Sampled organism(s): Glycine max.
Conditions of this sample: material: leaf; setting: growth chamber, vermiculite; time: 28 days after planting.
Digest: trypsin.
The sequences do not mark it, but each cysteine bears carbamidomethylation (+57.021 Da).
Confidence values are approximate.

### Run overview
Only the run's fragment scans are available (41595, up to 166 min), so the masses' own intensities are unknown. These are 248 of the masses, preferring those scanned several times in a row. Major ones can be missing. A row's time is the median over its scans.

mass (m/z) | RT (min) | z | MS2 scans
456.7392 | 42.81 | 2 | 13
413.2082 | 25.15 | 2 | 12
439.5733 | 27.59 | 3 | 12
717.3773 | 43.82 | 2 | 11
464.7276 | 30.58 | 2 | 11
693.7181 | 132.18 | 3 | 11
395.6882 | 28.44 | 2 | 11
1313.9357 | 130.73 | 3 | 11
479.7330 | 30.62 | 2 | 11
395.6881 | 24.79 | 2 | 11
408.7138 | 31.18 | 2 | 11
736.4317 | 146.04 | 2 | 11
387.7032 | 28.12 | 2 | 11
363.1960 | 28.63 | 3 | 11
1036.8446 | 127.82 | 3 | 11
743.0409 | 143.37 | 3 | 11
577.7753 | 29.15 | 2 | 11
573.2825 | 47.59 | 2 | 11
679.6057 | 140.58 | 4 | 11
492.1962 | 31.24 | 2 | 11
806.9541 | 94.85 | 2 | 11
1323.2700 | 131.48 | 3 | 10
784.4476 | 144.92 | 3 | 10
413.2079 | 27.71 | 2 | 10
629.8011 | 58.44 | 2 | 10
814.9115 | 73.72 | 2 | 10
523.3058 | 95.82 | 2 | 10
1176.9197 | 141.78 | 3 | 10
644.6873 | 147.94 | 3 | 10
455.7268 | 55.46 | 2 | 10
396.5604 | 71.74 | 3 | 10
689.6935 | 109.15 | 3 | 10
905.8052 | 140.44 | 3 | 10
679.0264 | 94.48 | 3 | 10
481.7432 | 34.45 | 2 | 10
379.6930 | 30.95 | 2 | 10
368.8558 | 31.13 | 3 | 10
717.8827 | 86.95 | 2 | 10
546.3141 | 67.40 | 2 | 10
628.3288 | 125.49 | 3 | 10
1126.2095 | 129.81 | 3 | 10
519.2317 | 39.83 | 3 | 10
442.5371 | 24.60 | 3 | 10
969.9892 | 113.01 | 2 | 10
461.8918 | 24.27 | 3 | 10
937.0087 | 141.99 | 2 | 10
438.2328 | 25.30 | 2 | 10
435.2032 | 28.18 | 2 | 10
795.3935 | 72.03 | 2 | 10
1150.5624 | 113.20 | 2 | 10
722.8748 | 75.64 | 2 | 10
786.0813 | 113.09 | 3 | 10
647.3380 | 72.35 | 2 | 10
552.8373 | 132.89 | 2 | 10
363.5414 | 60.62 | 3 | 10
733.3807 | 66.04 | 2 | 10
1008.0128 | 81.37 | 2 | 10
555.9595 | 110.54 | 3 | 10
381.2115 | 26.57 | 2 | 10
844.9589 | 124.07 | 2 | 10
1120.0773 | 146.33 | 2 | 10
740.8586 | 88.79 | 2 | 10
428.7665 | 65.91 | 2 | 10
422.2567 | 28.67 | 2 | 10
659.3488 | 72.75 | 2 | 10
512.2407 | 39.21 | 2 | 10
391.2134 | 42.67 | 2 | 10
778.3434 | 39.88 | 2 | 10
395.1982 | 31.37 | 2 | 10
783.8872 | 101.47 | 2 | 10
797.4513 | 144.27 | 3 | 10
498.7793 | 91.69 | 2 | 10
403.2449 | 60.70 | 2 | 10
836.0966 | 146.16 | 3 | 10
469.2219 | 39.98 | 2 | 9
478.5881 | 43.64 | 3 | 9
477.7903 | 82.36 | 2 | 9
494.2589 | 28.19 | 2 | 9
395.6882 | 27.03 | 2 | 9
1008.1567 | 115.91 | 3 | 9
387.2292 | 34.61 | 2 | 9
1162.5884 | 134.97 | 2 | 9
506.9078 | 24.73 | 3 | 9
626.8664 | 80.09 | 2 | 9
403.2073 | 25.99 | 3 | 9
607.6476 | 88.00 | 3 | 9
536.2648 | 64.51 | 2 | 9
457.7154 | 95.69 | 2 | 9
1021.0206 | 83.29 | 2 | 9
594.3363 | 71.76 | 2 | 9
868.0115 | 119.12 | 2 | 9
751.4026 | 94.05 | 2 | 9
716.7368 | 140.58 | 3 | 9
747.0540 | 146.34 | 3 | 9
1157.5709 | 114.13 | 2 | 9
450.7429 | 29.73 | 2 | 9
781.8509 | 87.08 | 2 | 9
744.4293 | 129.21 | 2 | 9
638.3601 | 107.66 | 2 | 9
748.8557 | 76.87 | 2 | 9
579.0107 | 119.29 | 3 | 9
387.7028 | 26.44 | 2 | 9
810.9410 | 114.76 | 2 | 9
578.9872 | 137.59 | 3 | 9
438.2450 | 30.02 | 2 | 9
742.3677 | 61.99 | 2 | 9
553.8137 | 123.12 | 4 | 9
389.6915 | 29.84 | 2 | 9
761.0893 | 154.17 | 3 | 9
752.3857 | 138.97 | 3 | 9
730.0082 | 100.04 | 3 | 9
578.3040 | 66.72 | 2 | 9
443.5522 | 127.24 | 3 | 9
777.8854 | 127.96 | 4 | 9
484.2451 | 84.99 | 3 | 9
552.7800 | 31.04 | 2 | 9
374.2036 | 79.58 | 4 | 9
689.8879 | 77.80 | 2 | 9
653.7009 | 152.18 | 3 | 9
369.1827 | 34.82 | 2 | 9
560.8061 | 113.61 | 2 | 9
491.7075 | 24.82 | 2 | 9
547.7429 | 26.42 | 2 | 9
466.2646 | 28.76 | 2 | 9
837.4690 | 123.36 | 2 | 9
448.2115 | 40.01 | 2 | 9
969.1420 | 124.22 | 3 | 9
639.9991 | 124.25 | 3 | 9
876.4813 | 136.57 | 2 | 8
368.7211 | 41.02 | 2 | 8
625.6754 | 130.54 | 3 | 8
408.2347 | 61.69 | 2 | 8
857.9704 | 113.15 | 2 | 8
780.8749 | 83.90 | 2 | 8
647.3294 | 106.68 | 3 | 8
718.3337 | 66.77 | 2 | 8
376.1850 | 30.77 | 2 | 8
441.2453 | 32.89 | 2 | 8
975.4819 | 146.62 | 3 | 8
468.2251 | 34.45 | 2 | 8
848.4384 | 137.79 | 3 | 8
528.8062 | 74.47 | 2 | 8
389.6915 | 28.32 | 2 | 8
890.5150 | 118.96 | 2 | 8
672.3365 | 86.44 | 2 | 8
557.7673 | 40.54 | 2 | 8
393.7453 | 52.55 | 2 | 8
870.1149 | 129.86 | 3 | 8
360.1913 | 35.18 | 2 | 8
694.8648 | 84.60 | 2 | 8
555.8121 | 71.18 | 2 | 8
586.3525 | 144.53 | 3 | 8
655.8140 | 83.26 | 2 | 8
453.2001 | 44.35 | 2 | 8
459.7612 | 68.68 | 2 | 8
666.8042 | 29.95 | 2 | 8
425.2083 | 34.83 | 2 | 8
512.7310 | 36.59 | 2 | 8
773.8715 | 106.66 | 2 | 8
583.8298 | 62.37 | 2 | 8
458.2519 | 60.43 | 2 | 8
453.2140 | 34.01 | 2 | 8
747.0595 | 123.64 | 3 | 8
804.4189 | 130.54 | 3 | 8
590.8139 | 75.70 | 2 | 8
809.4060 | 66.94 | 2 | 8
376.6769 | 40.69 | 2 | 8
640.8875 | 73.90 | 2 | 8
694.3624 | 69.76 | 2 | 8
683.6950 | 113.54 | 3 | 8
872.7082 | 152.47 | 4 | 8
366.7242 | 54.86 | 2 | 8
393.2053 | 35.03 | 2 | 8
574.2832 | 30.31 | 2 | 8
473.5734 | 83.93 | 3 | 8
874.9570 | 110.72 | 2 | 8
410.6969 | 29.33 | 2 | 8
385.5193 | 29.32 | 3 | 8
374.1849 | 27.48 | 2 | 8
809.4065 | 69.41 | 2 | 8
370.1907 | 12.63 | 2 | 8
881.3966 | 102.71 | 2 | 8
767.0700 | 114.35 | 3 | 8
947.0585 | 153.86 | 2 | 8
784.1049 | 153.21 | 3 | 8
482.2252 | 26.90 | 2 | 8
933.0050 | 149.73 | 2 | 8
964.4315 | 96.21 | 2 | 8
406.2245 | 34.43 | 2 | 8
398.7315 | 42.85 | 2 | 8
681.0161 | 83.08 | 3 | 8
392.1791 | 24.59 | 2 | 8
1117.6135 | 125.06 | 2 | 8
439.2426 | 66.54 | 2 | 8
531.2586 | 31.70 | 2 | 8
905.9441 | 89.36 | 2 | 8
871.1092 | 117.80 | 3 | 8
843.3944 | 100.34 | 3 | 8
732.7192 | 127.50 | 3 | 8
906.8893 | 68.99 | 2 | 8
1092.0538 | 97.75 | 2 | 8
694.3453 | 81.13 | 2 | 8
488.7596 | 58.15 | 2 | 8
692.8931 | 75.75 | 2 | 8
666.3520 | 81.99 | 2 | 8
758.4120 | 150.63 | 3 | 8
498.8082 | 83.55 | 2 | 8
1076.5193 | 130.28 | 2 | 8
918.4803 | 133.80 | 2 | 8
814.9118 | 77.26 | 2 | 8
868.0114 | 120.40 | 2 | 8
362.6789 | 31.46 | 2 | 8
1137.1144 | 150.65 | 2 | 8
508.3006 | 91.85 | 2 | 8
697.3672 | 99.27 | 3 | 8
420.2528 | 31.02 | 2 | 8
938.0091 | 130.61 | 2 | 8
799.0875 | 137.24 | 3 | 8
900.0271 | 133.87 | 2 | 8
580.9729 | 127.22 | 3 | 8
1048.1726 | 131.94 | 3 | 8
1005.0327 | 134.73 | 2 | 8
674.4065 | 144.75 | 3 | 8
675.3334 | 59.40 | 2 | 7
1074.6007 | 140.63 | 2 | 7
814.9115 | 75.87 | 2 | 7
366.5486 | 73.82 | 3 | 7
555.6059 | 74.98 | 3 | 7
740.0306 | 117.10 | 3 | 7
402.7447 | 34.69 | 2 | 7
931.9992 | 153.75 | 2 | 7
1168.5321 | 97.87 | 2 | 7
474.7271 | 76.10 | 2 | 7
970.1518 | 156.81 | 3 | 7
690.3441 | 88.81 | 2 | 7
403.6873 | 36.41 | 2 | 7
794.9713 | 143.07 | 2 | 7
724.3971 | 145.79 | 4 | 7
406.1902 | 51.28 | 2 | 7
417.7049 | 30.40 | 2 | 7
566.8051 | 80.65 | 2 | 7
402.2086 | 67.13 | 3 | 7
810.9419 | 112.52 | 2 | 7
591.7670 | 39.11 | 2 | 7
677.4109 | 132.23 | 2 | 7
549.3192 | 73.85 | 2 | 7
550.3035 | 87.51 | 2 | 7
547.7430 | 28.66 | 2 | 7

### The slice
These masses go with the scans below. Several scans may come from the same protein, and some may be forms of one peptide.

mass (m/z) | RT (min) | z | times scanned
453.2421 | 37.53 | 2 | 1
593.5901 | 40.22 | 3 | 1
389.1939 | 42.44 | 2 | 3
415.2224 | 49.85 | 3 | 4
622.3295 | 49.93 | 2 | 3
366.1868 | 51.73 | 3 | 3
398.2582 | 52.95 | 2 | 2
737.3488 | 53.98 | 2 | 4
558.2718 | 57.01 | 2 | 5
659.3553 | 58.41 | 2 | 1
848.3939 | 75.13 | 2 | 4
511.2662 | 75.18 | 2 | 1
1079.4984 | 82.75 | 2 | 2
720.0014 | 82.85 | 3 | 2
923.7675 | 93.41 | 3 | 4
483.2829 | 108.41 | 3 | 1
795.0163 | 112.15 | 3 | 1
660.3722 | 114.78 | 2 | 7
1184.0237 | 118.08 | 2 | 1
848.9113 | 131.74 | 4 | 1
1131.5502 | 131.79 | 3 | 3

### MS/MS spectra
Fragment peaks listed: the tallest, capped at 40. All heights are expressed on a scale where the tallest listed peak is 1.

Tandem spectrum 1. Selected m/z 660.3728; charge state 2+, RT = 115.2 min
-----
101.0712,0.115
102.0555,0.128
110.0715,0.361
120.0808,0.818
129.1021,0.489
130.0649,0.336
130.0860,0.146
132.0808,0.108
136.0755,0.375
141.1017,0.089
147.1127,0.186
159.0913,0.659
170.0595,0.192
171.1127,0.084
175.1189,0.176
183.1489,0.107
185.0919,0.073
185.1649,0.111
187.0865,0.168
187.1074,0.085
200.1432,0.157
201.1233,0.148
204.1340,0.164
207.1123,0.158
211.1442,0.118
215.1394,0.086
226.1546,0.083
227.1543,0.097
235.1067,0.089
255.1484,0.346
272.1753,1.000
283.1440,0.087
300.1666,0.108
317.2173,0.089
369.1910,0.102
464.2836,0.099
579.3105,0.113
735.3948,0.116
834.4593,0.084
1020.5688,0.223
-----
Fragment matches: 120.08 imm. F, 129.10 y1-H2O+, 130.09 y1-NH3+, 147.11 y1+, 159.09 imm. W, 171.11 internal IG, 187.11 y2-NH3+, 201.12 internal IS, 204.13 y2+, 272.18 a2+, 300.17 b2+, 317.22 y3+, 369.19 b3-H2O+, 464.28 y4+, 579.31 y5+, 735.39 y7+, 834.46 y8+, 1020.57 y10+
Rank 1: WISVVGVDFIGK 99%

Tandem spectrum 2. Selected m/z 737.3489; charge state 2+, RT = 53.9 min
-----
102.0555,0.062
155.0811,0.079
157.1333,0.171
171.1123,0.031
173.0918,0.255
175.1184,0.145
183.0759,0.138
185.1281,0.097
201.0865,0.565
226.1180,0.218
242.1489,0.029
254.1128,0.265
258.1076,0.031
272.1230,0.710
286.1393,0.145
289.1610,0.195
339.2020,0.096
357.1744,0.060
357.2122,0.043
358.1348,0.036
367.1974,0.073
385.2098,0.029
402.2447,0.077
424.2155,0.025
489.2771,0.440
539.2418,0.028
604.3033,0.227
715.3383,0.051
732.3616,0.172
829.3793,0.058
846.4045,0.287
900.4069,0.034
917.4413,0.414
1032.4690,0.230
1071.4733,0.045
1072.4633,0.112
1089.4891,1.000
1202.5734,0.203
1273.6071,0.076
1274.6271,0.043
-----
Fragment matches: 102.06 a1+, 157.13 internal AL-CO, 171.11 internal LG, 173.09 a2+, 175.12 y1+, 183.08 b2-H2O+, 185.13 internal AL, 201.09 b2+, 242.15 internal ALG, 254.11 b3-H2O+, 272.12 b3+, 286.14 internal LGD, 289.16 y2+, 357.17 internal ALGD, 357.21 a4+, 358.13 internal NQD, 367.20 b4-H2O+, 385.21 b4+, 402.24 y3+, 424.22 b5-H2O+, 489.28 y4+, 539.24 b6-H2O+, 604.30 y5+, 715.34 y6-NH3+, 732.36 y6+, 829.38 y7-NH3+, 846.40 y7+, 900.41 y8-NH3+, 917.44 y8+, 1032.47 y9+, 1071.47 y10-H2O+, 1089.49 y10+, 1202.57 y11+, 1273.61 y12+
Rank 1: EAALGDANQDSINR 99%

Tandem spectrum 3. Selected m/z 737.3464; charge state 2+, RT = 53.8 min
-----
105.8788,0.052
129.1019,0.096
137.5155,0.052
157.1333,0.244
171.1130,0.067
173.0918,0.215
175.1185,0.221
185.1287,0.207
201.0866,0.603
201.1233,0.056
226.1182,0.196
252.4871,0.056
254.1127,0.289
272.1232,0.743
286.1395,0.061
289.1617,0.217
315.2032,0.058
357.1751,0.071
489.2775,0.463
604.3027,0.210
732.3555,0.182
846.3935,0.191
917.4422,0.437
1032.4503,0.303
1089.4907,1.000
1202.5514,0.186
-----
Same precursor as scan 2 and at about the same time. The peaks in common include scan 2's b3+, y1+, y2+, y4+, y5+, y6+, y8+ and y10+.
Fragment matches: 157.13 internal AL-CO, 171.11 internal LG, 173.09 a2+, 175.12 y1+, 185.13 internal AL, 201.09 b2+, 201.12 internal SI, 254.11 b3-H2O+, 272.12 b3+, 286.14 internal LGD, 289.16 y2+, 357.18 internal ALGD, 489.28 y4+, 604.30 y5+, 732.36 y6+, 917.44 y8+, 1089.49 y10+
Rank 1: EAALGDANQDSINR 99%

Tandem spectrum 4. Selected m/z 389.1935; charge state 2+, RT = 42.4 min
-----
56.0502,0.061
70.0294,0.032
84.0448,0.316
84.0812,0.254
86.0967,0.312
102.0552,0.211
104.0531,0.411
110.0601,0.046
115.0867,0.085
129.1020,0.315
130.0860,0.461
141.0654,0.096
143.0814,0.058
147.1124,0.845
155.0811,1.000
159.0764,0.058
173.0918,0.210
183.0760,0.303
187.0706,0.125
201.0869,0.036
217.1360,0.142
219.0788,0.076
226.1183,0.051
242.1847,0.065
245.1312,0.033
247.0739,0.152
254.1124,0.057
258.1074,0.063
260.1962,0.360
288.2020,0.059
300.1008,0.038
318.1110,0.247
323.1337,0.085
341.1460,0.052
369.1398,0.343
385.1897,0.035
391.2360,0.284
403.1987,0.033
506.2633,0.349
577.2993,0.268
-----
Fragment matches: 84.04 imm. E-H2O, 84.08 imm. K-NH3, 86.10 imm. L/I, 102.06 a1+, 104.05 imm. M, 115.09 internal AA-CO, 129.10 y1-H2O+, 130.09 y1-NH3+, 143.08 internal AA, 147.11 y1+, 159.08 internal AD-CO, 173.09 a2+, 183.08 b2-H2O+, 187.07 internal AD, 201.09 b2+, 217.14 internal MI-CO, 219.08 internal DM-CO, 242.18 y2-H2O+, 245.13 internal MI, 247.07 internal DM, 254.11 b3-H2O+, 258.11 internal AAD, 260.20 y2+, 318.11 internal ADM, 369.14 b4-H2O+, 391.24 y3+, 506.26 y4+, 577.30 y5+
Rank 1: EAADMIK 99%

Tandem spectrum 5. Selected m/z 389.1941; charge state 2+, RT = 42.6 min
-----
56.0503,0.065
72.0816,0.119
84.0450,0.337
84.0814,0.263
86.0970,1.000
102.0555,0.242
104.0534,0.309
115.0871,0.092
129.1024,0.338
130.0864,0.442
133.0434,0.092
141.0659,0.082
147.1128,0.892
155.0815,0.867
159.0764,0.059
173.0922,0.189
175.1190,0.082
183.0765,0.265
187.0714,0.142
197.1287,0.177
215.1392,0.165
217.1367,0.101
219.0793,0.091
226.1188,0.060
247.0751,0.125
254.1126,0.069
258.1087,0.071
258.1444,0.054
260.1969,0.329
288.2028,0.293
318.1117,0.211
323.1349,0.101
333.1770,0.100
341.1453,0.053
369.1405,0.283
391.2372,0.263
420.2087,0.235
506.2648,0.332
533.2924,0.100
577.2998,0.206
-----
The same precursor as scan 4 and at about the same time. The peaks in common include scan 4's y1+, y2+, y3+, y4+ and y5+.
Fragment matches: 84.05 imm. E-H2O, 84.08 imm. K-NH3, 86.10 imm. L/I, 102.06 a1+, 104.05 imm. M, 129.10 y1-H2O+, 130.09 y1-NH3+, 147.11 y1+, 159.08 internal AD-CO, 173.09 a2+, 183.08 b2-H2O+, 187.07 internal AD, 219.08 internal DM-CO, 247.08 internal DM, 254.11 b3-H2O+, 258.11 internal AAD, 260.20 y2+, 318.11 internal ADM, 369.14 b4-H2O+, 391.24 y3+, 506.26 y4+, 577.30 y5+
Rank 1: EAADMIK 99%

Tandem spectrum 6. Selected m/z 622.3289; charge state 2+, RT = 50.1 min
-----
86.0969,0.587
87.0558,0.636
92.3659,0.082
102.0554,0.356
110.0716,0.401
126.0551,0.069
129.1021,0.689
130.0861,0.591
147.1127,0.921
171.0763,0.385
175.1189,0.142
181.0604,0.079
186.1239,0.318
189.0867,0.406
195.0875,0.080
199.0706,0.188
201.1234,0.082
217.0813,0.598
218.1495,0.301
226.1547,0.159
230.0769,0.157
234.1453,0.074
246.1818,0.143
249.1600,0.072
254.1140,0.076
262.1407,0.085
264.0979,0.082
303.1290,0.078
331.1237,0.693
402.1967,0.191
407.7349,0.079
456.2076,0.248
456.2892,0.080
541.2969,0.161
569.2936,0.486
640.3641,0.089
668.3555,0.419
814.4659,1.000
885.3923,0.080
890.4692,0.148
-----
Fragment matches: 86.10 imm. L/I, 87.06 imm. N, 129.10 y1-H2O+, 130.09 y1-NH3+, 147.11 y1+, 189.09 a2+, 199.07 b2-H2O+, 217.08 b2+, 226.15 internal PK, 230.08 internal DN, 246.18 y2+, 303.13 a3+, 331.12 b3+, 407.73 y7++, 456.21 internal PKDD, 569.29 internal PKDDI, 668.36 internal PKDDIV, 814.47 y7+, 885.39 b8+
Rank 1: TDNVPKDDIVK 99%

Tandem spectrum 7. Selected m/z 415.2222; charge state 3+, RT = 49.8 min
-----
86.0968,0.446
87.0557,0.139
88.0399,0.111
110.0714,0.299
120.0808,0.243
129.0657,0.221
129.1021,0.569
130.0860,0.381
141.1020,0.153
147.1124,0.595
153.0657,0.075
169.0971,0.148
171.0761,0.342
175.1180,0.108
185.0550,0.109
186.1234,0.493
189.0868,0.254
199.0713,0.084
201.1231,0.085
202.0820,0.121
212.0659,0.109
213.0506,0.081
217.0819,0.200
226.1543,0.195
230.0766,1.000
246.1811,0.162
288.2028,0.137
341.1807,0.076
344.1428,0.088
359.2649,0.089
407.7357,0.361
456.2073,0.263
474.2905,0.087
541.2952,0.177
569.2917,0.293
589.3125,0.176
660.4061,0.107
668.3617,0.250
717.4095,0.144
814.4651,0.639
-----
Same neutral mass as scan 6, at another charge and at about the same time. Recurring here: that scan's b2+, y1+, y2+, y7+ and y7++.
Fragment matches: 86.10 imm. L/I, 87.06 imm. N, 88.04 imm. D, 129.10 y1-H2O+, 130.09 y1-NH3+, 147.11 y1+, 189.09 a2+, 199.07 b2-H2O+, 217.08 b2+, 246.18 y2+, 341.18 internal PKD, 344.14 internal DDI, 359.26 y3+, 407.74 y7++, 456.21 internal PKDD, 474.29 y4+, 569.29 internal PKDDI, 589.31 y5+, 668.36 internal PKDDIV, 717.41 y6+, 814.47 y7+
Rank 1: TDNVPKDDIVK 99%

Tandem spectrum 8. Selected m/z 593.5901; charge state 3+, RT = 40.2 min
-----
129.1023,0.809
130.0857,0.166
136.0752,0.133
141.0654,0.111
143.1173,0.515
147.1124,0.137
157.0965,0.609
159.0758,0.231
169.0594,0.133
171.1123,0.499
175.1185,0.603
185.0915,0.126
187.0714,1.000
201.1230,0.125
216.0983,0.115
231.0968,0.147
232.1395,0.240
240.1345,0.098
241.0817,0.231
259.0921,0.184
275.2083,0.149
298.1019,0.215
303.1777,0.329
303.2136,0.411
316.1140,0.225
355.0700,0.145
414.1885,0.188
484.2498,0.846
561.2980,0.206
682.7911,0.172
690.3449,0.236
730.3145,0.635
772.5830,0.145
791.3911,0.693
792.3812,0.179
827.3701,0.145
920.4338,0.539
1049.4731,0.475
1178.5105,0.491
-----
Fragment matches: 129.10 a2+, 157.10 b2+, 159.08 internal GE-CO, 169.06 internal GE-H2O, 175.12 y1+, 187.07 internal GE, 231.10 internal ET, 241.08 internal EE-H2O, 259.09 internal EE, 298.10 internal GEE-H2O, 303.21 y2+, 316.11 internal GEE, 561.30 y4+, 682.79 y11++, 690.34 y5+, 791.39 y6+, 920.43 y7+, 1049.47 y8+, 1178.51 y9+
Rank 1: VGEEGEEEETEEEKR 99%

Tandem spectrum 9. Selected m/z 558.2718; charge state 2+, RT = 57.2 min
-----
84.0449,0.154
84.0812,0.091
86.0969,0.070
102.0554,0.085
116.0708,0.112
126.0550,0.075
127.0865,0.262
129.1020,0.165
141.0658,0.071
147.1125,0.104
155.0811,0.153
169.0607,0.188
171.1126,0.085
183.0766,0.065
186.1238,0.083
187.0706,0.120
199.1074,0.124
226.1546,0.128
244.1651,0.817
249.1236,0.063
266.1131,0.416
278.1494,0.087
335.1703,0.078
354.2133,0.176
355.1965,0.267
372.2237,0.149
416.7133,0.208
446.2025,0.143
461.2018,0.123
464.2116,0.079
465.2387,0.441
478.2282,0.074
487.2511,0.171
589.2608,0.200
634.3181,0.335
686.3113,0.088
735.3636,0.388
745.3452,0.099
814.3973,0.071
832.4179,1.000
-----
Fragment matches: 84.04 imm. E-H2O, 84.08 imm. K-NH3, 102.06 a1+, 127.09 internal GP-CO, 129.10 y1-H2O+, 147.11 y1+, 155.08 internal GP, 169.06 b2-H2O+, 171.11 internal PT-CO, 187.07 b2+, 199.11 internal PT, 226.15 y2-H2O+, 244.17 y2+, 249.12 internal TF, 266.11 b3-H2O+, 354.21 y3-H2O+, 355.20 y3-NH3+, 372.22 y3+, 416.71 y7++, 461.20 internal PTFD, 464.21 b5-H2O+, 465.24 y8++, 487.25 y4+, 589.26 internal PTFDQ, 634.32 y5+, 686.31 internal PPTFDQ, 735.36 y6+, 832.42 y7+
Rank 1: EGPPTFDQPK 99%

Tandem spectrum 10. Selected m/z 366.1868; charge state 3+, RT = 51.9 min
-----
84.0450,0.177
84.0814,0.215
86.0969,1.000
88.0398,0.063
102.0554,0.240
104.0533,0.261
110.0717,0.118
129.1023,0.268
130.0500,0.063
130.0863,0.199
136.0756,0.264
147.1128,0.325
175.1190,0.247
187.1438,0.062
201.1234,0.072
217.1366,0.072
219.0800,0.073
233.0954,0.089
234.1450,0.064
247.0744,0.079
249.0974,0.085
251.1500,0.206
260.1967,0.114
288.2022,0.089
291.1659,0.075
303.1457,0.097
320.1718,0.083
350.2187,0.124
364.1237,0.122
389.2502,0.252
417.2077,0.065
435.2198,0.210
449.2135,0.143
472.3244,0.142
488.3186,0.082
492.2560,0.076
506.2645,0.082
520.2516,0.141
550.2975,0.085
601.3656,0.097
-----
Compared with scan 5, the neutral mass is about 319.16 Da heavier. Shared peaks include that scan's y1+, y2+ and y4+.
Fragment matches: 84.05 imm. E-H2O, 84.08 imm. K-NH3, 86.10 imm. L/I, 88.04 imm. D, 102.06 imm. E, 104.05 imm. M, 129.10 y1-H2O+, 130.09 y1-NH3+, 136.08 imm. Y, 147.11 y1+, 219.08 internal DM-CO, 247.07 internal DM, 260.20 y2+, 303.15 b2-NH3+, 320.17 b2+, 449.21 b3+, 492.26 a4+, 506.26 y4+, 520.25 b4+
Rank 1: YREAADMIK 99%
Looks chimeric with: LHVAEIGSGSK, charge 3, m/z 366.54; its peaks: 234.15 y2+, 251.15 b2+, 291.17 y3+, 350.22 b3+, 435.22 y5+, 550.30 b5+

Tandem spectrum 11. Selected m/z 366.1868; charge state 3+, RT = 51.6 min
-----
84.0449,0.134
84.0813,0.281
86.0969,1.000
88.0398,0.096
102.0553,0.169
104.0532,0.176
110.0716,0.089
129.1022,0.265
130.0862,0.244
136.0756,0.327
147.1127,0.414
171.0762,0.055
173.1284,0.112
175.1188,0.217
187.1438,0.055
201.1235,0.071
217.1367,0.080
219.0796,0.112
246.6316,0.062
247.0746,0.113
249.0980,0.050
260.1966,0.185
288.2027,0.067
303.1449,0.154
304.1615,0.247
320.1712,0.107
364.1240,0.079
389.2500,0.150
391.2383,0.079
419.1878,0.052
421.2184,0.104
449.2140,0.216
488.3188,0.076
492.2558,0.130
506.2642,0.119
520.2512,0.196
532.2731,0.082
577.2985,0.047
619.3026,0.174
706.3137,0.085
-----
The same precursor as scan 10 and at about the same time. Shared peaks include that scan's b2+, b3+, b4+, y1+, y2+ and y4+.
Fragment matches: 84.04 imm. E-H2O, 84.08 imm. K-NH3, 86.10 imm. L/I, 88.04 imm. D, 102.06 imm. E, 104.05 imm. M, 129.10 y1-H2O+, 130.09 y1-NH3+, 136.08 imm. Y, 147.11 y1+, 219.08 internal DM-CO, 247.07 internal DM, 260.20 y2+, 303.14 b2-NH3+, 320.17 b2+, 391.24 y3+, 421.22 a3+, 449.21 b3+, 492.26 a4+, 506.26 y4+, 520.25 b4+, 577.30 y5+, 706.31 b6+
Rank 1: YREAADMIK 99%

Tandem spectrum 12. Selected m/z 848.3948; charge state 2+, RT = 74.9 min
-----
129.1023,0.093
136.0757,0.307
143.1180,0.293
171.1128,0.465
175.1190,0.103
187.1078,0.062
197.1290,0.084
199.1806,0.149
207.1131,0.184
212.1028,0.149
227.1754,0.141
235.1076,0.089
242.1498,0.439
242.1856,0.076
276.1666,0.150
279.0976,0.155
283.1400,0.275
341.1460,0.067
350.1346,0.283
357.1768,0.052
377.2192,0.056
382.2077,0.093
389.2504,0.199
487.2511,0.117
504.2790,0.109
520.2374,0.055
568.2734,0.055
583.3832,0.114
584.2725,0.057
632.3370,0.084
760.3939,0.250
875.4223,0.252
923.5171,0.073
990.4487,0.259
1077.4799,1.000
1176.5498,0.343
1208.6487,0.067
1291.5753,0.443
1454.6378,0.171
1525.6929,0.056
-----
Fragment matches: 136.08 imm. Y, 143.12 a2+, 171.11 b2+, 175.12 y1+, 187.11 internal VS, 207.11 internal AY-CO, 235.11 internal AY, 242.15 b3+, 276.17 y2+, 279.10 internal YD, 350.13 internal AYD, 357.18 internal QDI, 389.25 y3+, 487.25 y4-NH3+, 504.28 y4+, 520.24 b5+, 632.34 y5+, 760.39 y6+, 875.42 y7+, 990.45 y8+, 1077.48 y9+, 1176.55 y10+, 1291.58 y11+, 1454.64 y12+
Rank 1: GLAYDVSDDQQDITR 99%

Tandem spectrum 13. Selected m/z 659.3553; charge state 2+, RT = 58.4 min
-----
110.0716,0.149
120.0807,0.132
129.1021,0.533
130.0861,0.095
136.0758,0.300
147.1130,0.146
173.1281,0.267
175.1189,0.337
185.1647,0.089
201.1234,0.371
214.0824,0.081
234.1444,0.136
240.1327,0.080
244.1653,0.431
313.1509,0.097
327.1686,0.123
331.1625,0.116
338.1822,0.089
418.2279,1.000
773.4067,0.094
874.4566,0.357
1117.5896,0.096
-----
Fragment matches: 129.10 y1-H2O+, 130.09 y1-NH3+, 147.11 y1+, 173.13 a2+, 201.12 b2+, 234.14 y2+, 240.13 b3-H2O+, 327.17 b4-H2O+, 331.16 internal SGSV, 418.23 y4+, 773.41 y7+, 874.46 y8+, 1117.59 y11+
Rank 1: ISGSVTNQLPSSK 99%

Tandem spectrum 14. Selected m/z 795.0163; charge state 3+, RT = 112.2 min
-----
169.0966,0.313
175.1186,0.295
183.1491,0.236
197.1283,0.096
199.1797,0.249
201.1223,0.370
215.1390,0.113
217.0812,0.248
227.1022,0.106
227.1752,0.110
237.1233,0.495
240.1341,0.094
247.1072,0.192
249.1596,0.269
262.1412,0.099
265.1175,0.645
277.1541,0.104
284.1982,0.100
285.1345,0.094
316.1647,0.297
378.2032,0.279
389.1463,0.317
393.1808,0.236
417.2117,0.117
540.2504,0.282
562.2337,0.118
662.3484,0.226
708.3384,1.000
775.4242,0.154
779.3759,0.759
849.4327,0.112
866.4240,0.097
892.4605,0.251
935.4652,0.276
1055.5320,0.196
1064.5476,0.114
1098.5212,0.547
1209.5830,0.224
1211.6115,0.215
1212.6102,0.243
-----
Fragment matches: 240.13 internal APA, 262.14 y2+, 316.16 internal PAF, 389.15 b3-NH3+, 393.18 y3+, 540.25 y4+, 562.23 internal PAFMD, 708.34 y6+, 779.38 y7+, 892.46 y8+, 1055.53 y9+
Rank 1: QYNLDNNM[+15.9949]DGFYIAPAFMDK 90%

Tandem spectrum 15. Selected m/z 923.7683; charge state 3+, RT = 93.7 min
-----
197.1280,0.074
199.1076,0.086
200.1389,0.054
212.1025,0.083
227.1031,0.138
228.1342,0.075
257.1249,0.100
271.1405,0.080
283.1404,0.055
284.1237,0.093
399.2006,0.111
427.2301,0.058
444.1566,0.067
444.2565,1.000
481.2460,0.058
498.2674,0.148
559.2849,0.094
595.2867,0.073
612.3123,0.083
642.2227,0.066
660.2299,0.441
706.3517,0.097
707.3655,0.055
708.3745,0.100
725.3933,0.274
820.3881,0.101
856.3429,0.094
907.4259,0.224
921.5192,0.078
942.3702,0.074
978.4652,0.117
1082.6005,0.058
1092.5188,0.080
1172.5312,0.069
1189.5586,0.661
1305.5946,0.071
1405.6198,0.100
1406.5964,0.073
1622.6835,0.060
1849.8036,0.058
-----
Fragment matches: 197.13 internal PV, 199.11 internal PT, 200.14 internal QV-CO, 212.10 internal PN, 227.10 internal PE, 228.13 internal QV, 257.12 internal QQ, 271.14 b3+, 283.14 internal PNA, 284.12 internal PEG, 399.20 b4+, 427.23 y4-NH3+, 444.16 internal PEGC, 444.26 y4+, 481.25 b5-NH3+, 498.27 b5+, 559.28 y5+, 595.29 y11++, 612.31 b6+, 660.23 internal PEGCTD, 706.35 y6+, 708.37 b7-NH3+, 725.39 b7+, 820.39 y7+, 907.43 y8+, 921.52 b9+, 978.47 y9+, 1092.52 y10+, 1172.53 y11-NH3+, 1189.56 y11+, 1305.59 y24-NH3++, 1405.62 y13+, 1622.68 y15+
Rank 1: AAQQVNIPVPEGCTDPNASNFDPTAR 99%

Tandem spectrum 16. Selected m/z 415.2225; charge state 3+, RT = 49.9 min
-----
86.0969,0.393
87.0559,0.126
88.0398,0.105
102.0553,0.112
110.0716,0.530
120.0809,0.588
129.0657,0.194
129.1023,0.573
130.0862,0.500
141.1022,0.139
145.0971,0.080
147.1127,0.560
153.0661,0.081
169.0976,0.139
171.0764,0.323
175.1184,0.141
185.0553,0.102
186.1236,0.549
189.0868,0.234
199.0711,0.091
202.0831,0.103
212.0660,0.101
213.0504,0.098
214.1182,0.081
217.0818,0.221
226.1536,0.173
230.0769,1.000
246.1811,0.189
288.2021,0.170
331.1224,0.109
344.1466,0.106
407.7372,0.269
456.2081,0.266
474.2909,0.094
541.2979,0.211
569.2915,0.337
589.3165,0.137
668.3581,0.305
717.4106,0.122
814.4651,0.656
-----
Same precursor as scan 7 and at about the same time. Shared peaks include that scan's b2+, y1+, y2+, y4+, y5+, y6+, y7+ and y7++.
Fragment matches: 86.10 imm. L/I, 87.06 imm. N, 88.04 imm. D, 129.10 y1-H2O+, 130.09 y1-NH3+, 147.11 y1+, 189.09 a2+, 199.07 b2-H2O+, 217.08 b2+, 246.18 y2+, 331.12 b3+, 344.15 internal DDI, 407.74 y7++, 456.21 internal PKDD, 474.29 y4+, 569.29 internal PKDDI, 589.32 y5+, 668.36 internal PKDDIV, 717.41 y6+, 814.47 y7+
Rank 1: TDNVPKDDIVK 99%

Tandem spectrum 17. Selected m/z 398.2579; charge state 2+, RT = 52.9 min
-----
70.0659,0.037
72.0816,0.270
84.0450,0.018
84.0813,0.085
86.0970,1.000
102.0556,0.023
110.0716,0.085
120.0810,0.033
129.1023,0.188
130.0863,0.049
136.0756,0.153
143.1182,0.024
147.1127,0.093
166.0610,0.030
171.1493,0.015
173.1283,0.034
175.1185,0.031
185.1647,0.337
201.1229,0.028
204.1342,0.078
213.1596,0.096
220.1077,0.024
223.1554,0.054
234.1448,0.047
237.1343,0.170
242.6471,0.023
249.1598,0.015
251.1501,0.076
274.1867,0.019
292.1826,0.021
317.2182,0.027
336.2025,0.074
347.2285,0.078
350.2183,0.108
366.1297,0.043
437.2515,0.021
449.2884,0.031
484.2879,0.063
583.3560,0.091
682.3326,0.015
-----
Fragment matches: 72.08 imm. V, 84.08 imm. K-NH3, 86.10 imm. L/I, 110.07 imm. H, 129.10 y1-H2O+, 130.09 y1-NH3+, 147.11 y1+, 173.13 internal IS-CO, 185.16 a2+, 201.12 internal IS, 213.16 b2+, 223.16 internal HI-CO, 234.14 y2+, 237.13 internal VH, 242.65 y4++, 251.15 internal HI, 292.18 y5++, 336.20 internal VVH, 347.23 y3+, 350.22 internal VHI, 437.25 internal VHIS, 449.29 b4+, 484.29 y4+, 583.36 y5+
Rank 1: LVVHISK 95%

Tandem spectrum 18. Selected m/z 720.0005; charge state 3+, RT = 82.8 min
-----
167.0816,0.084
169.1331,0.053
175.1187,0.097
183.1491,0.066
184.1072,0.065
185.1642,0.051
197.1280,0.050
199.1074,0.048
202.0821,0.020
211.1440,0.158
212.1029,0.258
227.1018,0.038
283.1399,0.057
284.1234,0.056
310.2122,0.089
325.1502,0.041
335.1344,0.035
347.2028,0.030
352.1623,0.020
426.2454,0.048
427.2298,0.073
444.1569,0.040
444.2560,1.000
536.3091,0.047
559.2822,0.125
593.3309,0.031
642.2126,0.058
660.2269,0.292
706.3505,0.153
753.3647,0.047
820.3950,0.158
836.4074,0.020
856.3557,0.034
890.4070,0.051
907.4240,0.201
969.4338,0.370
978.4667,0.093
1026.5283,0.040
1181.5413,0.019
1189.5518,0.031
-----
Compared with scan 15, this peptide measures about 611.30 Da lighter. The peaks in common include scan 15's y4+, y5+, y6+, y7+, y8+, y9+ and y11+. Shifted by that mass: scan 15's b9+ to 310.21 (b3+ here).
Fragment matches: 169.13 internal PV-CO, 175.12 y1+, 183.15 a2+, 184.11 internal PN-CO, 197.13 internal PV, 199.11 internal PT, 202.08 internal SN, 211.14 b2+, 212.10 internal PN, 227.10 internal PE, 283.14 internal PNA, 284.12 internal PEG, 310.21 b3+, 347.20 y3+, 426.25 y4-H2O+, 427.23 y4-NH3+, 444.16 internal PEGC, 444.26 y4+, 536.31 b5+, 559.28 y5+, 593.33 b6+, 660.23 internal PEGCTD, 706.35 y6+, 753.36 b7+, 820.40 y7+, 890.41 y8-NH3+, 907.42 y8+, 969.43 b9+, 978.47 y9+, 1189.55 y11+
Rank 1: IPVPEGCTDPNASNFDPTAR 99%

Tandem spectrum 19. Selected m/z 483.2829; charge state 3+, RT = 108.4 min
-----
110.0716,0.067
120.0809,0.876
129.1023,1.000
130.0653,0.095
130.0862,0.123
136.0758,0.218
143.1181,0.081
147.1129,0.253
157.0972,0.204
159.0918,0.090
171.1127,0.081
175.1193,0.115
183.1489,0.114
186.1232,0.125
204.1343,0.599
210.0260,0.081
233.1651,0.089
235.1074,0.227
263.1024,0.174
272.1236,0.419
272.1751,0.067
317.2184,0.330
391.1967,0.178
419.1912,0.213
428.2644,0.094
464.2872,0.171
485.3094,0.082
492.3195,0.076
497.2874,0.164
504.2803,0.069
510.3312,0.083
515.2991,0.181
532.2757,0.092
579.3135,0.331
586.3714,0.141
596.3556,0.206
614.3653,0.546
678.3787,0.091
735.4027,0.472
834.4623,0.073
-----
Relative to scan 1, the neutral mass is about 128.10 Da heavier. Shared peaks include that scan's y1+, y2+, y3+, y4+, y5+ and y7+. Moved by the same mass: that scan's b2+ to 428.26 (b3+ here).
Fragment matches: 120.08 imm. F, 129.10 y1-H2O+, 130.09 y1-NH3+, 143.12 internal IG-CO, 147.11 y1+, 157.10 internal VG, 159.09 imm. W, 171.11 internal IG, 186.12 y2-H2O+, 204.13 y2+, 235.11 internal DF-CO, 263.10 internal DF, 272.12 internal GVD, 317.22 y3+, 419.19 internal GVDF, 428.26 b3+, 464.29 y4+, 497.29 b4-H2O+, 515.30 b4+, 579.31 y5+, 586.37 a5+, 596.36 b5-H2O+, 614.37 b5+, 678.38 y6+, 735.40 y7+
Rank 1: KWISVVGVDFIGK 99%

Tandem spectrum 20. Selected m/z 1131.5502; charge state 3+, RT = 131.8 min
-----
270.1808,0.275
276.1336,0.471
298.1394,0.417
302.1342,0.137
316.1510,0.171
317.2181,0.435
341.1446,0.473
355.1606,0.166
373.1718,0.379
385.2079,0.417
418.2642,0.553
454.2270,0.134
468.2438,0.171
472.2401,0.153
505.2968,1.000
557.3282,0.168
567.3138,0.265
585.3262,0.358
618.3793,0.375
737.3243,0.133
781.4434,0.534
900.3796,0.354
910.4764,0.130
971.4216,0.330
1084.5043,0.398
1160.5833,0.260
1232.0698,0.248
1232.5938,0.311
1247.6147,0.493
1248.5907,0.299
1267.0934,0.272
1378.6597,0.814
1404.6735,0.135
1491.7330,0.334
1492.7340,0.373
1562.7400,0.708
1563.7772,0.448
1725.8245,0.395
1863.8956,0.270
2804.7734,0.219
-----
Fragment matches: 270.18 b3+, 276.13 internal FQ, 298.14 internal DSL-H2O, 302.13 internal VDS, 316.15 internal DSL, 317.22 y3+, 341.14 internal PQD, 385.21 b4+, 418.26 y4+, 454.23 b5-H2O+, 472.24 b5+, 505.30 y5+, 557.33 a6+, 567.31 b6-H2O+, 585.33 b6+, 618.38 y6+, 781.44 y7+, 910.48 y8+, 1160.58 y10+, 1247.61 y11+, 1267.09 y23++, 1378.66 y12+, 1404.67 y25++, 1491.73 y13+, 1492.73 y13+ isotope, 1725.82 y15+
Rank 1: GLVDSLFQAPQDTGTHYAIMSSYEYLSTGLK 99%

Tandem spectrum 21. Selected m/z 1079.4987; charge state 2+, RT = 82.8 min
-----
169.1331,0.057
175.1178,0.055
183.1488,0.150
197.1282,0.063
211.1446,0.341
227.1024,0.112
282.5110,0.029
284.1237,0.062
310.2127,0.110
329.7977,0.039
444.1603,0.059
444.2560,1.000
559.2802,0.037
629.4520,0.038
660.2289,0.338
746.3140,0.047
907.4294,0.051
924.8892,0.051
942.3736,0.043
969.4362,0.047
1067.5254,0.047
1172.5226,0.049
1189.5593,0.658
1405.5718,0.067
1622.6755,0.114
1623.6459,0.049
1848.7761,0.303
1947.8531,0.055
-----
Same neutral mass as scan 18, at another charge and at about the same time. Shared peaks include that scan's b2+, b3+, b9+, y1+, y4+, y5+, y8+ and y11+.
Fragment matches: 169.13 internal PV-CO, 175.12 y1+, 183.15 a2+, 197.13 internal PV, 211.14 b2+, 227.10 internal PE, 284.12 internal PEG, 310.21 b3+, 444.26 y4+, 559.28 y5+, 660.23 internal PEGCTD, 907.43 y8+, 924.89 y17++, 969.44 b9+, 1172.52 y11-NH3+, 1189.56 y11+, 1622.68 y15+, 1848.78 y17+, 1947.85 y18+
Rank 1: IPVPEGCTDPNASNFDPTAR 90%

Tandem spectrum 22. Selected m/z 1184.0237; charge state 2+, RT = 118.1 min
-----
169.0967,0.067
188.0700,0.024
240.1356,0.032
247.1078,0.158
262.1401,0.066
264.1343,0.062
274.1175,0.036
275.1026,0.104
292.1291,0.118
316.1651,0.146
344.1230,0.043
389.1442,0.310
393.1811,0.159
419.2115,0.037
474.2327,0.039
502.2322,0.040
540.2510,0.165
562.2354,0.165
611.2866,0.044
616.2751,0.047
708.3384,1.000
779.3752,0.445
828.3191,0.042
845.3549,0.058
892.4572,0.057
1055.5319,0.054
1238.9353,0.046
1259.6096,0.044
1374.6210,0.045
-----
Relative to scan 14, this peptide measures about 15.99 Da lighter. Recurring here: that scan's y2+, y3+, y4+, y6+, y7+, y8+ and y9+.
Fragment matches: 169.10 internal AP, 240.14 internal APA, 262.14 y2+, 264.13 a2+, 274.12 b2-H2O+, 275.10 b2-NH3+, 292.13 b2+, 316.17 internal PAF, 344.12 internal DNN, 389.14 b3-NH3+, 393.18 y3+, 502.23 b4-NH3+, 540.25 y4+, 562.24 internal PAFMD, 611.29 y5+, 616.28 b5-H2O+, 708.34 y6+, 779.38 y7+, 845.35 b7-NH3+, 892.46 y8+, 1055.53 y9+, 1259.61 y11+, 1374.62 y12+
Rank 1: QYNLDNNMDGFYIAPAFMDK 99%

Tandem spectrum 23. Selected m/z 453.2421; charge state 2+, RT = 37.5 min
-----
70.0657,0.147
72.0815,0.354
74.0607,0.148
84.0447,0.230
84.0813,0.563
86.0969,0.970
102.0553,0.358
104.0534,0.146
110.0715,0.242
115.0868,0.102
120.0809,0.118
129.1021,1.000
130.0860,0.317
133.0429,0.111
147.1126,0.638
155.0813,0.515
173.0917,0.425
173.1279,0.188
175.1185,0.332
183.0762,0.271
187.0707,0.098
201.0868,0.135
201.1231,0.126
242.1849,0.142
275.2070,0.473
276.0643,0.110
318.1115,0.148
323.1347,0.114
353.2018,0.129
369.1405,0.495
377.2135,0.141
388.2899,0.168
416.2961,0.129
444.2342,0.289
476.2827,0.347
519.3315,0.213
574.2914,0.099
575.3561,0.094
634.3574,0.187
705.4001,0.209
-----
Relative to scan 5, the neutral mass is about 128.10 Da heavier. Recurring here: scan 5's y1+. Shifted by that mass: that scan's y2+ to 388.29 (y3+ here), y3+ to 519.33 (y4+ here), y4+ to 634.36 (y5+ here), y5+ to 705.40 (y6+ here).
Fragment matches: 84.04 imm. E-H2O, 84.08 imm. K-NH3, 86.10 imm. L/I, 102.06 a1+, 104.05 imm. M, 129.10 y1-H2O+, 130.09 y1-NH3+, 147.11 y1+, 173.09 a2+, 183.08 b2-H2O+, 187.07 internal AD, 201.09 b2+, 242.18 internal IK, 275.21 y2+, 318.11 internal ADM, 353.20 y6++, 369.14 b4-H2O+, 388.29 y3+, 444.23 precursor-H2O++, 519.33 y4+, 634.36 y5+, 705.40 y6+
Rank 1: EAADMIKK 99%

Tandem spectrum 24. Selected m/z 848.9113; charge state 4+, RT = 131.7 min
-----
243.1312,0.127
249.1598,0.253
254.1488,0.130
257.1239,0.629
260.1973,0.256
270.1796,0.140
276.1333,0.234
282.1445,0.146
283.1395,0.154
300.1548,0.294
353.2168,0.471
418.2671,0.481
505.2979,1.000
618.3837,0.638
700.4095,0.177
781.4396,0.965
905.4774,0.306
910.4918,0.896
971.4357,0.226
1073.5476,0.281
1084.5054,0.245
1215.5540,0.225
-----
The same neutral mass as scan 20, in a different charge state and at about the same time. The peaks in common include scan 20's b3+, y4+, y5+, y6+, y7+ and y8+.
Fragment matches: 260.20 y2+, 270.18 b3+, 276.13 internal FQ, 418.27 y4+, 505.30 y5+, 618.38 y6+, 781.44 y7+, 910.49 y8+, 1073.55 y9+
Rank 1: GLVDSLFQAPQDTGTHYAIMSSYEYLSTGLK 90%

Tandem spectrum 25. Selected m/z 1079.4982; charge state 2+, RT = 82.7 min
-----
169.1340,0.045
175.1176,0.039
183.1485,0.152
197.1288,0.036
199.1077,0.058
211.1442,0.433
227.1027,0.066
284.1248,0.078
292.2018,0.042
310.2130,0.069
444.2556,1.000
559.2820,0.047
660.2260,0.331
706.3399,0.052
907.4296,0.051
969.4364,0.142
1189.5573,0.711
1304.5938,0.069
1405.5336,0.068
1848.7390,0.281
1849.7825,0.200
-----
Same precursor as scan 21 and at about the same time. Shared peaks include that scan's b2+, b3+, b9+, y1+, y4+, y5+, y8+ and y11+.
Fragment matches: 169.13 internal PV-CO, 175.12 y1+, 183.15 a2+, 197.13 internal PV, 199.11 internal PT, 211.14 b2+, 227.10 internal PE, 284.12 internal PEG, 292.20 b3-H2O+, 310.21 b3+, 444.26 y4+, 559.28 y5+, 660.23 internal PEGCTD, 706.34 y6+, 907.43 y8+, 969.44 b9+, 1189.56 y11+, 1304.59 y12+
Rank 1: IPVPEGCTDPNASNFDPTAR 90%

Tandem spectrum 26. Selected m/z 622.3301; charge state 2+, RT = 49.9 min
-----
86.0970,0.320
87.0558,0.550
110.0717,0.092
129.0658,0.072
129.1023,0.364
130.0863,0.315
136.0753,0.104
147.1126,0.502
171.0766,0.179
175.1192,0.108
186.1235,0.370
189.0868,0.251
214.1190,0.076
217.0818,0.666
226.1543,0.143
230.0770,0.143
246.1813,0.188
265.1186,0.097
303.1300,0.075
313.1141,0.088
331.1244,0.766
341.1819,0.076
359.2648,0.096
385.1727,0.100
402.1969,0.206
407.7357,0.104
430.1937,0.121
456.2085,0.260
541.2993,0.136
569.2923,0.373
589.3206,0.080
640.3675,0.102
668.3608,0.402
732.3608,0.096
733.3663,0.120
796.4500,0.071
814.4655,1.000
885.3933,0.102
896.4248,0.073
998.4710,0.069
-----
The same neutral mass as scan 16, at another charge and at about the same time. Recurring here: scan 16's b2+, b3+, y1+, y2+, y5+, y7+ and y7++.
Fragment matches: 86.10 imm. L/I, 87.06 imm. N, 129.10 y1-H2O+, 130.09 y1-NH3+, 147.11 y1+, 186.12 internal NV-CO, 189.09 a2+, 214.12 internal NV, 217.08 b2+, 226.15 internal PK, 230.08 internal DN, 246.18 y2+, 303.13 a3+, 313.11 b3-H2O+, 331.12 b3+, 341.18 internal PKD, 359.26 y3+, 402.20 a4+, 407.74 y7++, 430.19 b4+, 456.21 internal PKDD, 569.29 internal PKDDI, 589.32 y5+, 668.36 internal PKDDIV, 796.45 y7-H2O+, 814.47 y7+, 885.39 b8+, 998.47 b9+
Rank 1: TDNVPKDDIVK 99%

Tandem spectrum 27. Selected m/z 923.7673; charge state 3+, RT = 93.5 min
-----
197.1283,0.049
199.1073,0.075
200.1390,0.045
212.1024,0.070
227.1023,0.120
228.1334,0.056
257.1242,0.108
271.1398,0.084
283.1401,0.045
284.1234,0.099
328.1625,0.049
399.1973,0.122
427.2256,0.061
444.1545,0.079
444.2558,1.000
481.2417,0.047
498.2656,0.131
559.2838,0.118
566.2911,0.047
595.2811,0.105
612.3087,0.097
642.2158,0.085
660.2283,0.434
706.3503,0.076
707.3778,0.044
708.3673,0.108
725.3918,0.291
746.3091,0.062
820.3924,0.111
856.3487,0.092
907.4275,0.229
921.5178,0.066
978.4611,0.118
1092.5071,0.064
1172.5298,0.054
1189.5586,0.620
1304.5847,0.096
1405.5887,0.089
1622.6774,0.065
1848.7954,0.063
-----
Same precursor as scan 15 and at about the same time. Shared peaks include scan 15's y6+, y7+, y8+, y9+, y10+, y11+, y11++ and y15+.
Fragment matches: 197.13 internal PV, 199.11 internal PT, 200.14 internal QV-CO, 212.10 internal PN, 227.10 internal PE, 228.13 internal QV, 257.12 internal QQ, 271.14 b3+, 283.14 internal PNA, 284.12 internal PEG, 328.16 internal AQQ, 399.20 b4+, 427.23 y4-NH3+, 444.15 internal PEGC, 444.26 y4+, 481.24 b5-NH3+, 498.27 b5+, 559.28 y5+, 595.28 y11++, 612.31 b6+, 660.23 internal PEGCTD, 706.35 y6+, 707.38 b7-H2O+, 708.37 b7-NH3+, 725.39 b7+, 820.39 y7+, 907.43 y8+, 921.52 b9+, 978.46 y9+, 1092.51 y10+, 1172.53 y11-NH3+, 1189.56 y11+, 1304.58 y12+, 1622.68 y15+
Rank 1: AAQQVNIPVPEGCTDPNASNFDPTAR 99%

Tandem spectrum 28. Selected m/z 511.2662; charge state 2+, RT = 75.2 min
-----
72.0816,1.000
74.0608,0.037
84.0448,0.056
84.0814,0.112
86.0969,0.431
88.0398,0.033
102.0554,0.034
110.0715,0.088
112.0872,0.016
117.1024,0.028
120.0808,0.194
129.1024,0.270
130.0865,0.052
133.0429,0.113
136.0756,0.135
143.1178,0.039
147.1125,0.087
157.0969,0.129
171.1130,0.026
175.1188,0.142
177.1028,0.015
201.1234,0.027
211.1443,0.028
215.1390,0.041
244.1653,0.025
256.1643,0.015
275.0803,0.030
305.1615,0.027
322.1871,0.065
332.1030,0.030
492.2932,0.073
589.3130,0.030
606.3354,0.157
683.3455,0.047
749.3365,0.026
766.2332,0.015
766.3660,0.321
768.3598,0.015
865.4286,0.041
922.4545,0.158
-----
Fragment matches: 72.08 imm. V, 86.10 imm. L/I, 112.09 imm. R-NH3, 120.08 imm. F, 129.10 a2+, 133.04 imm. C(cam), 143.12 internal GI-CO, 157.10 b2+, 171.11 internal GI, 175.12 y1+, 256.16 b3+, 275.08 internal CN, 305.16 y2-NH3+, 322.19 y2+, 332.10 internal CNG, 492.29 y4+, 589.31 y5-NH3+, 606.34 y5+, 749.34 y6-NH3+, 766.37 y6+, 865.43 y7+, 922.45 y8+
Rank 1: VGVCNGIFR 99%

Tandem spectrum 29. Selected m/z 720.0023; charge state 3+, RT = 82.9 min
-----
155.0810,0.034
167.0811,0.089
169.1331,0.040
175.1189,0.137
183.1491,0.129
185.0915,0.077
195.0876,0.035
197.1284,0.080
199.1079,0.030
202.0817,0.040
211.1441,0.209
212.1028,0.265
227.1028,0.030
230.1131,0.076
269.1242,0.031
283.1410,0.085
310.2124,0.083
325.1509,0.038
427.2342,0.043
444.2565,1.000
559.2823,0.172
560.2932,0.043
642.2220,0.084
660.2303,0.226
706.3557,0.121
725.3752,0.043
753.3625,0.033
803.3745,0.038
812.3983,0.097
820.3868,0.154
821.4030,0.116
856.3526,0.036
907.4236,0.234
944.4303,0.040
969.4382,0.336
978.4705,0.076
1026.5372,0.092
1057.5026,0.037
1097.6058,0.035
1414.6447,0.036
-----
Same neutral mass as scan 21, at another charge and at about the same time. Shared peaks include scan 21's b2+, b3+, b9+, y1+, y4+, y5+ and y8+.
Fragment matches: 169.13 internal PV-CO, 175.12 y1+, 183.15 a2+, 197.13 internal PV, 199.11 internal PT, 202.08 internal SN, 211.14 b2+, 212.10 internal PN, 227.10 internal PE, 283.14 internal PNA, 310.21 b3+, 427.23 y4-NH3+, 444.26 y4+, 559.28 y5+, 660.23 internal PEGCTD, 706.36 y6+, 753.36 b7+, 803.37 y7-NH3+, 820.39 y7+, 907.42 y8+, 969.44 b9+, 978.47 y9+
Rank 1: IPVPEGCTDPNASNFDPTAR 99%

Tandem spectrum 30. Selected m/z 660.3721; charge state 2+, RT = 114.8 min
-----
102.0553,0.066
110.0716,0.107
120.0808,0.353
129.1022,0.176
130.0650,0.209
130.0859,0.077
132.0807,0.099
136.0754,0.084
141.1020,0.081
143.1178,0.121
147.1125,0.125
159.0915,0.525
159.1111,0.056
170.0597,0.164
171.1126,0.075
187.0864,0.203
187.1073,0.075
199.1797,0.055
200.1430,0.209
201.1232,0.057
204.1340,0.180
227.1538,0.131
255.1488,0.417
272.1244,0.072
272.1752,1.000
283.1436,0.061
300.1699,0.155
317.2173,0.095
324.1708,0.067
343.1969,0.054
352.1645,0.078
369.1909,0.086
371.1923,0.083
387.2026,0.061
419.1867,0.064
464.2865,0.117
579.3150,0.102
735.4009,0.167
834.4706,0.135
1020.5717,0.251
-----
The same precursor as scan 1 and at about the same time. The peaks in common include scan 1's y1+, y2+, y3+, y4+, y5+, y7+, y8+ and y10+.
Fragment matches: 120.08 imm. F, 129.10 y1-H2O+, 130.09 y1-NH3+, 143.12 internal IG-CO, 147.11 y1+, 159.09 imm. W, 171.11 internal IG, 187.11 y2-NH3+, 201.12 internal IS, 204.13 y2+, 272.12 internal GVD, 272.18 a2+, 300.17 b2+, 317.22 y3+, 343.20 internal SVVG, 369.19 b3-H2O+, 371.19 internal VGVD, 387.20 b3+, 464.29 y4+, 579.32 y5+, 735.40 y7+, 834.47 y8+, 1020.57 y10+
Rank 1: WISVVGVDFIGK 99%

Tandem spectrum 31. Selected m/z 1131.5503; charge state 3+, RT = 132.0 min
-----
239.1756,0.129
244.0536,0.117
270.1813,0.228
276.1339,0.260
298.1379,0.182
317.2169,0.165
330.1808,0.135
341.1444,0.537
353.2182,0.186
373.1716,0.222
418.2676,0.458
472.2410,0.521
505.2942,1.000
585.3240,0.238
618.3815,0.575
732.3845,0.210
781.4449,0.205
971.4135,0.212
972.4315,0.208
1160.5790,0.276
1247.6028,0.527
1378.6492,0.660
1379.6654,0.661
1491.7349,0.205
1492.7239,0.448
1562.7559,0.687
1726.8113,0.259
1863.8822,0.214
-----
Same precursor as scan 20 and at about the same time. Shared peaks include that scan's y4+, y5+, y6+, y7+, y10+, y11+, y12+ and y13+.
Fragment matches: 270.18 b3+, 276.13 internal FQ, 317.22 y3+, 341.14 internal PQD, 418.27 y4+, 472.24 b5+, 505.29 y5+, 585.32 b6+, 618.38 y6+, 732.38 b7+, 781.44 y7+, 1160.58 y10+, 1247.60 y11+, 1378.65 y12+, 1491.73 y13+, 1562.76 y14+
Rank 1: GLVDSLFQAPQDTGTHYAIMSSYEYLSTGLK 90%

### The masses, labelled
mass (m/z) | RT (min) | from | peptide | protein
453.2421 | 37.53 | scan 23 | EAADMIKK | RCAalpha
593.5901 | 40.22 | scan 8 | VGEEGEEEETEEEKR | Uncharacterized protein (I1MUU1)
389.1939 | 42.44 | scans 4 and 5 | EAADMIK | RCAalpha
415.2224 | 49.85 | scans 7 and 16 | TDNVPKDDIVK | RCAalpha
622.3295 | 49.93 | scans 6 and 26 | TDNVPKDDIVK | RCAalpha
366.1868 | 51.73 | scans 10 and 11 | YREAADMIK | RCAalpha
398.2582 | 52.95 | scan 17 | LVVHISK | RCAalpha
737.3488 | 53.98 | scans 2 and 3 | EAALGDANQDSINR | RCAalpha
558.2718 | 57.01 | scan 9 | EGPPTFDQPK | RCAalpha
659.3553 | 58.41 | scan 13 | ISGSVTNQLPSSK | Uncharacterized protein (I1MUU1)
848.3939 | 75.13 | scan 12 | GLAYDVSDDQQDITR | RCAalpha
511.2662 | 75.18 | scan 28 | VGVCNGIFR | RCAalpha
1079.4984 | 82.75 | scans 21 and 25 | IPVPEGCTDPNASNFDPTAR | RCAalpha
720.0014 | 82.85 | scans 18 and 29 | IPVPEGCTDPNASNFDPTAR | RCAalpha
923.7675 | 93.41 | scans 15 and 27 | AAQQVNIPVPEGCTDPNASNFDPTAR | RCAalpha
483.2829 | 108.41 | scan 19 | KWISVVGVDFIGK | RCAalpha
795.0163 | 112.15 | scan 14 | QYNLDNNM[+15.9949]DGFYIAPAFMDK | RCAalpha
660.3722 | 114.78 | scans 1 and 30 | WISVVGVDFIGK | RCAalpha
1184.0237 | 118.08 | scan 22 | QYNLDNNMDGFYIAPAFMDK | RCAalpha
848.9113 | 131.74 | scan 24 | GLVDSLFQAPQDTGTHYAIMSSYEYLSTGLK | RCAalpha
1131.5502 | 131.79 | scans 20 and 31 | GLVDSLFQAPQDTGTHYAIMSSYEYLSTGLK | RCAalpha

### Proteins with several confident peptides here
- Scans 1, 2, 3, 4, 5, 6, 7, 9, 10, 11, 12, 14, 15, 16, 17, 18, 19, 20, 21, 22, 23, 24, 25, 26, 27, 28, 29, 30 and 31: 15 peptides of Ribulose bisphosphate carboxylase/oxygenase activase, chloroplastic (RCAalpha, D4N5G0). These scans cover residues 77-91, 94-151, 214-223, 317-336, 363-375, 382-391, 423-436 and 443-468 of its 478 residues.
- Scans 8 and 13: 2 peptides of Uncharacterized protein (LOC100789105, I1MUU1). These scans cover residues 117-131 and 276-288 of its 328 residues.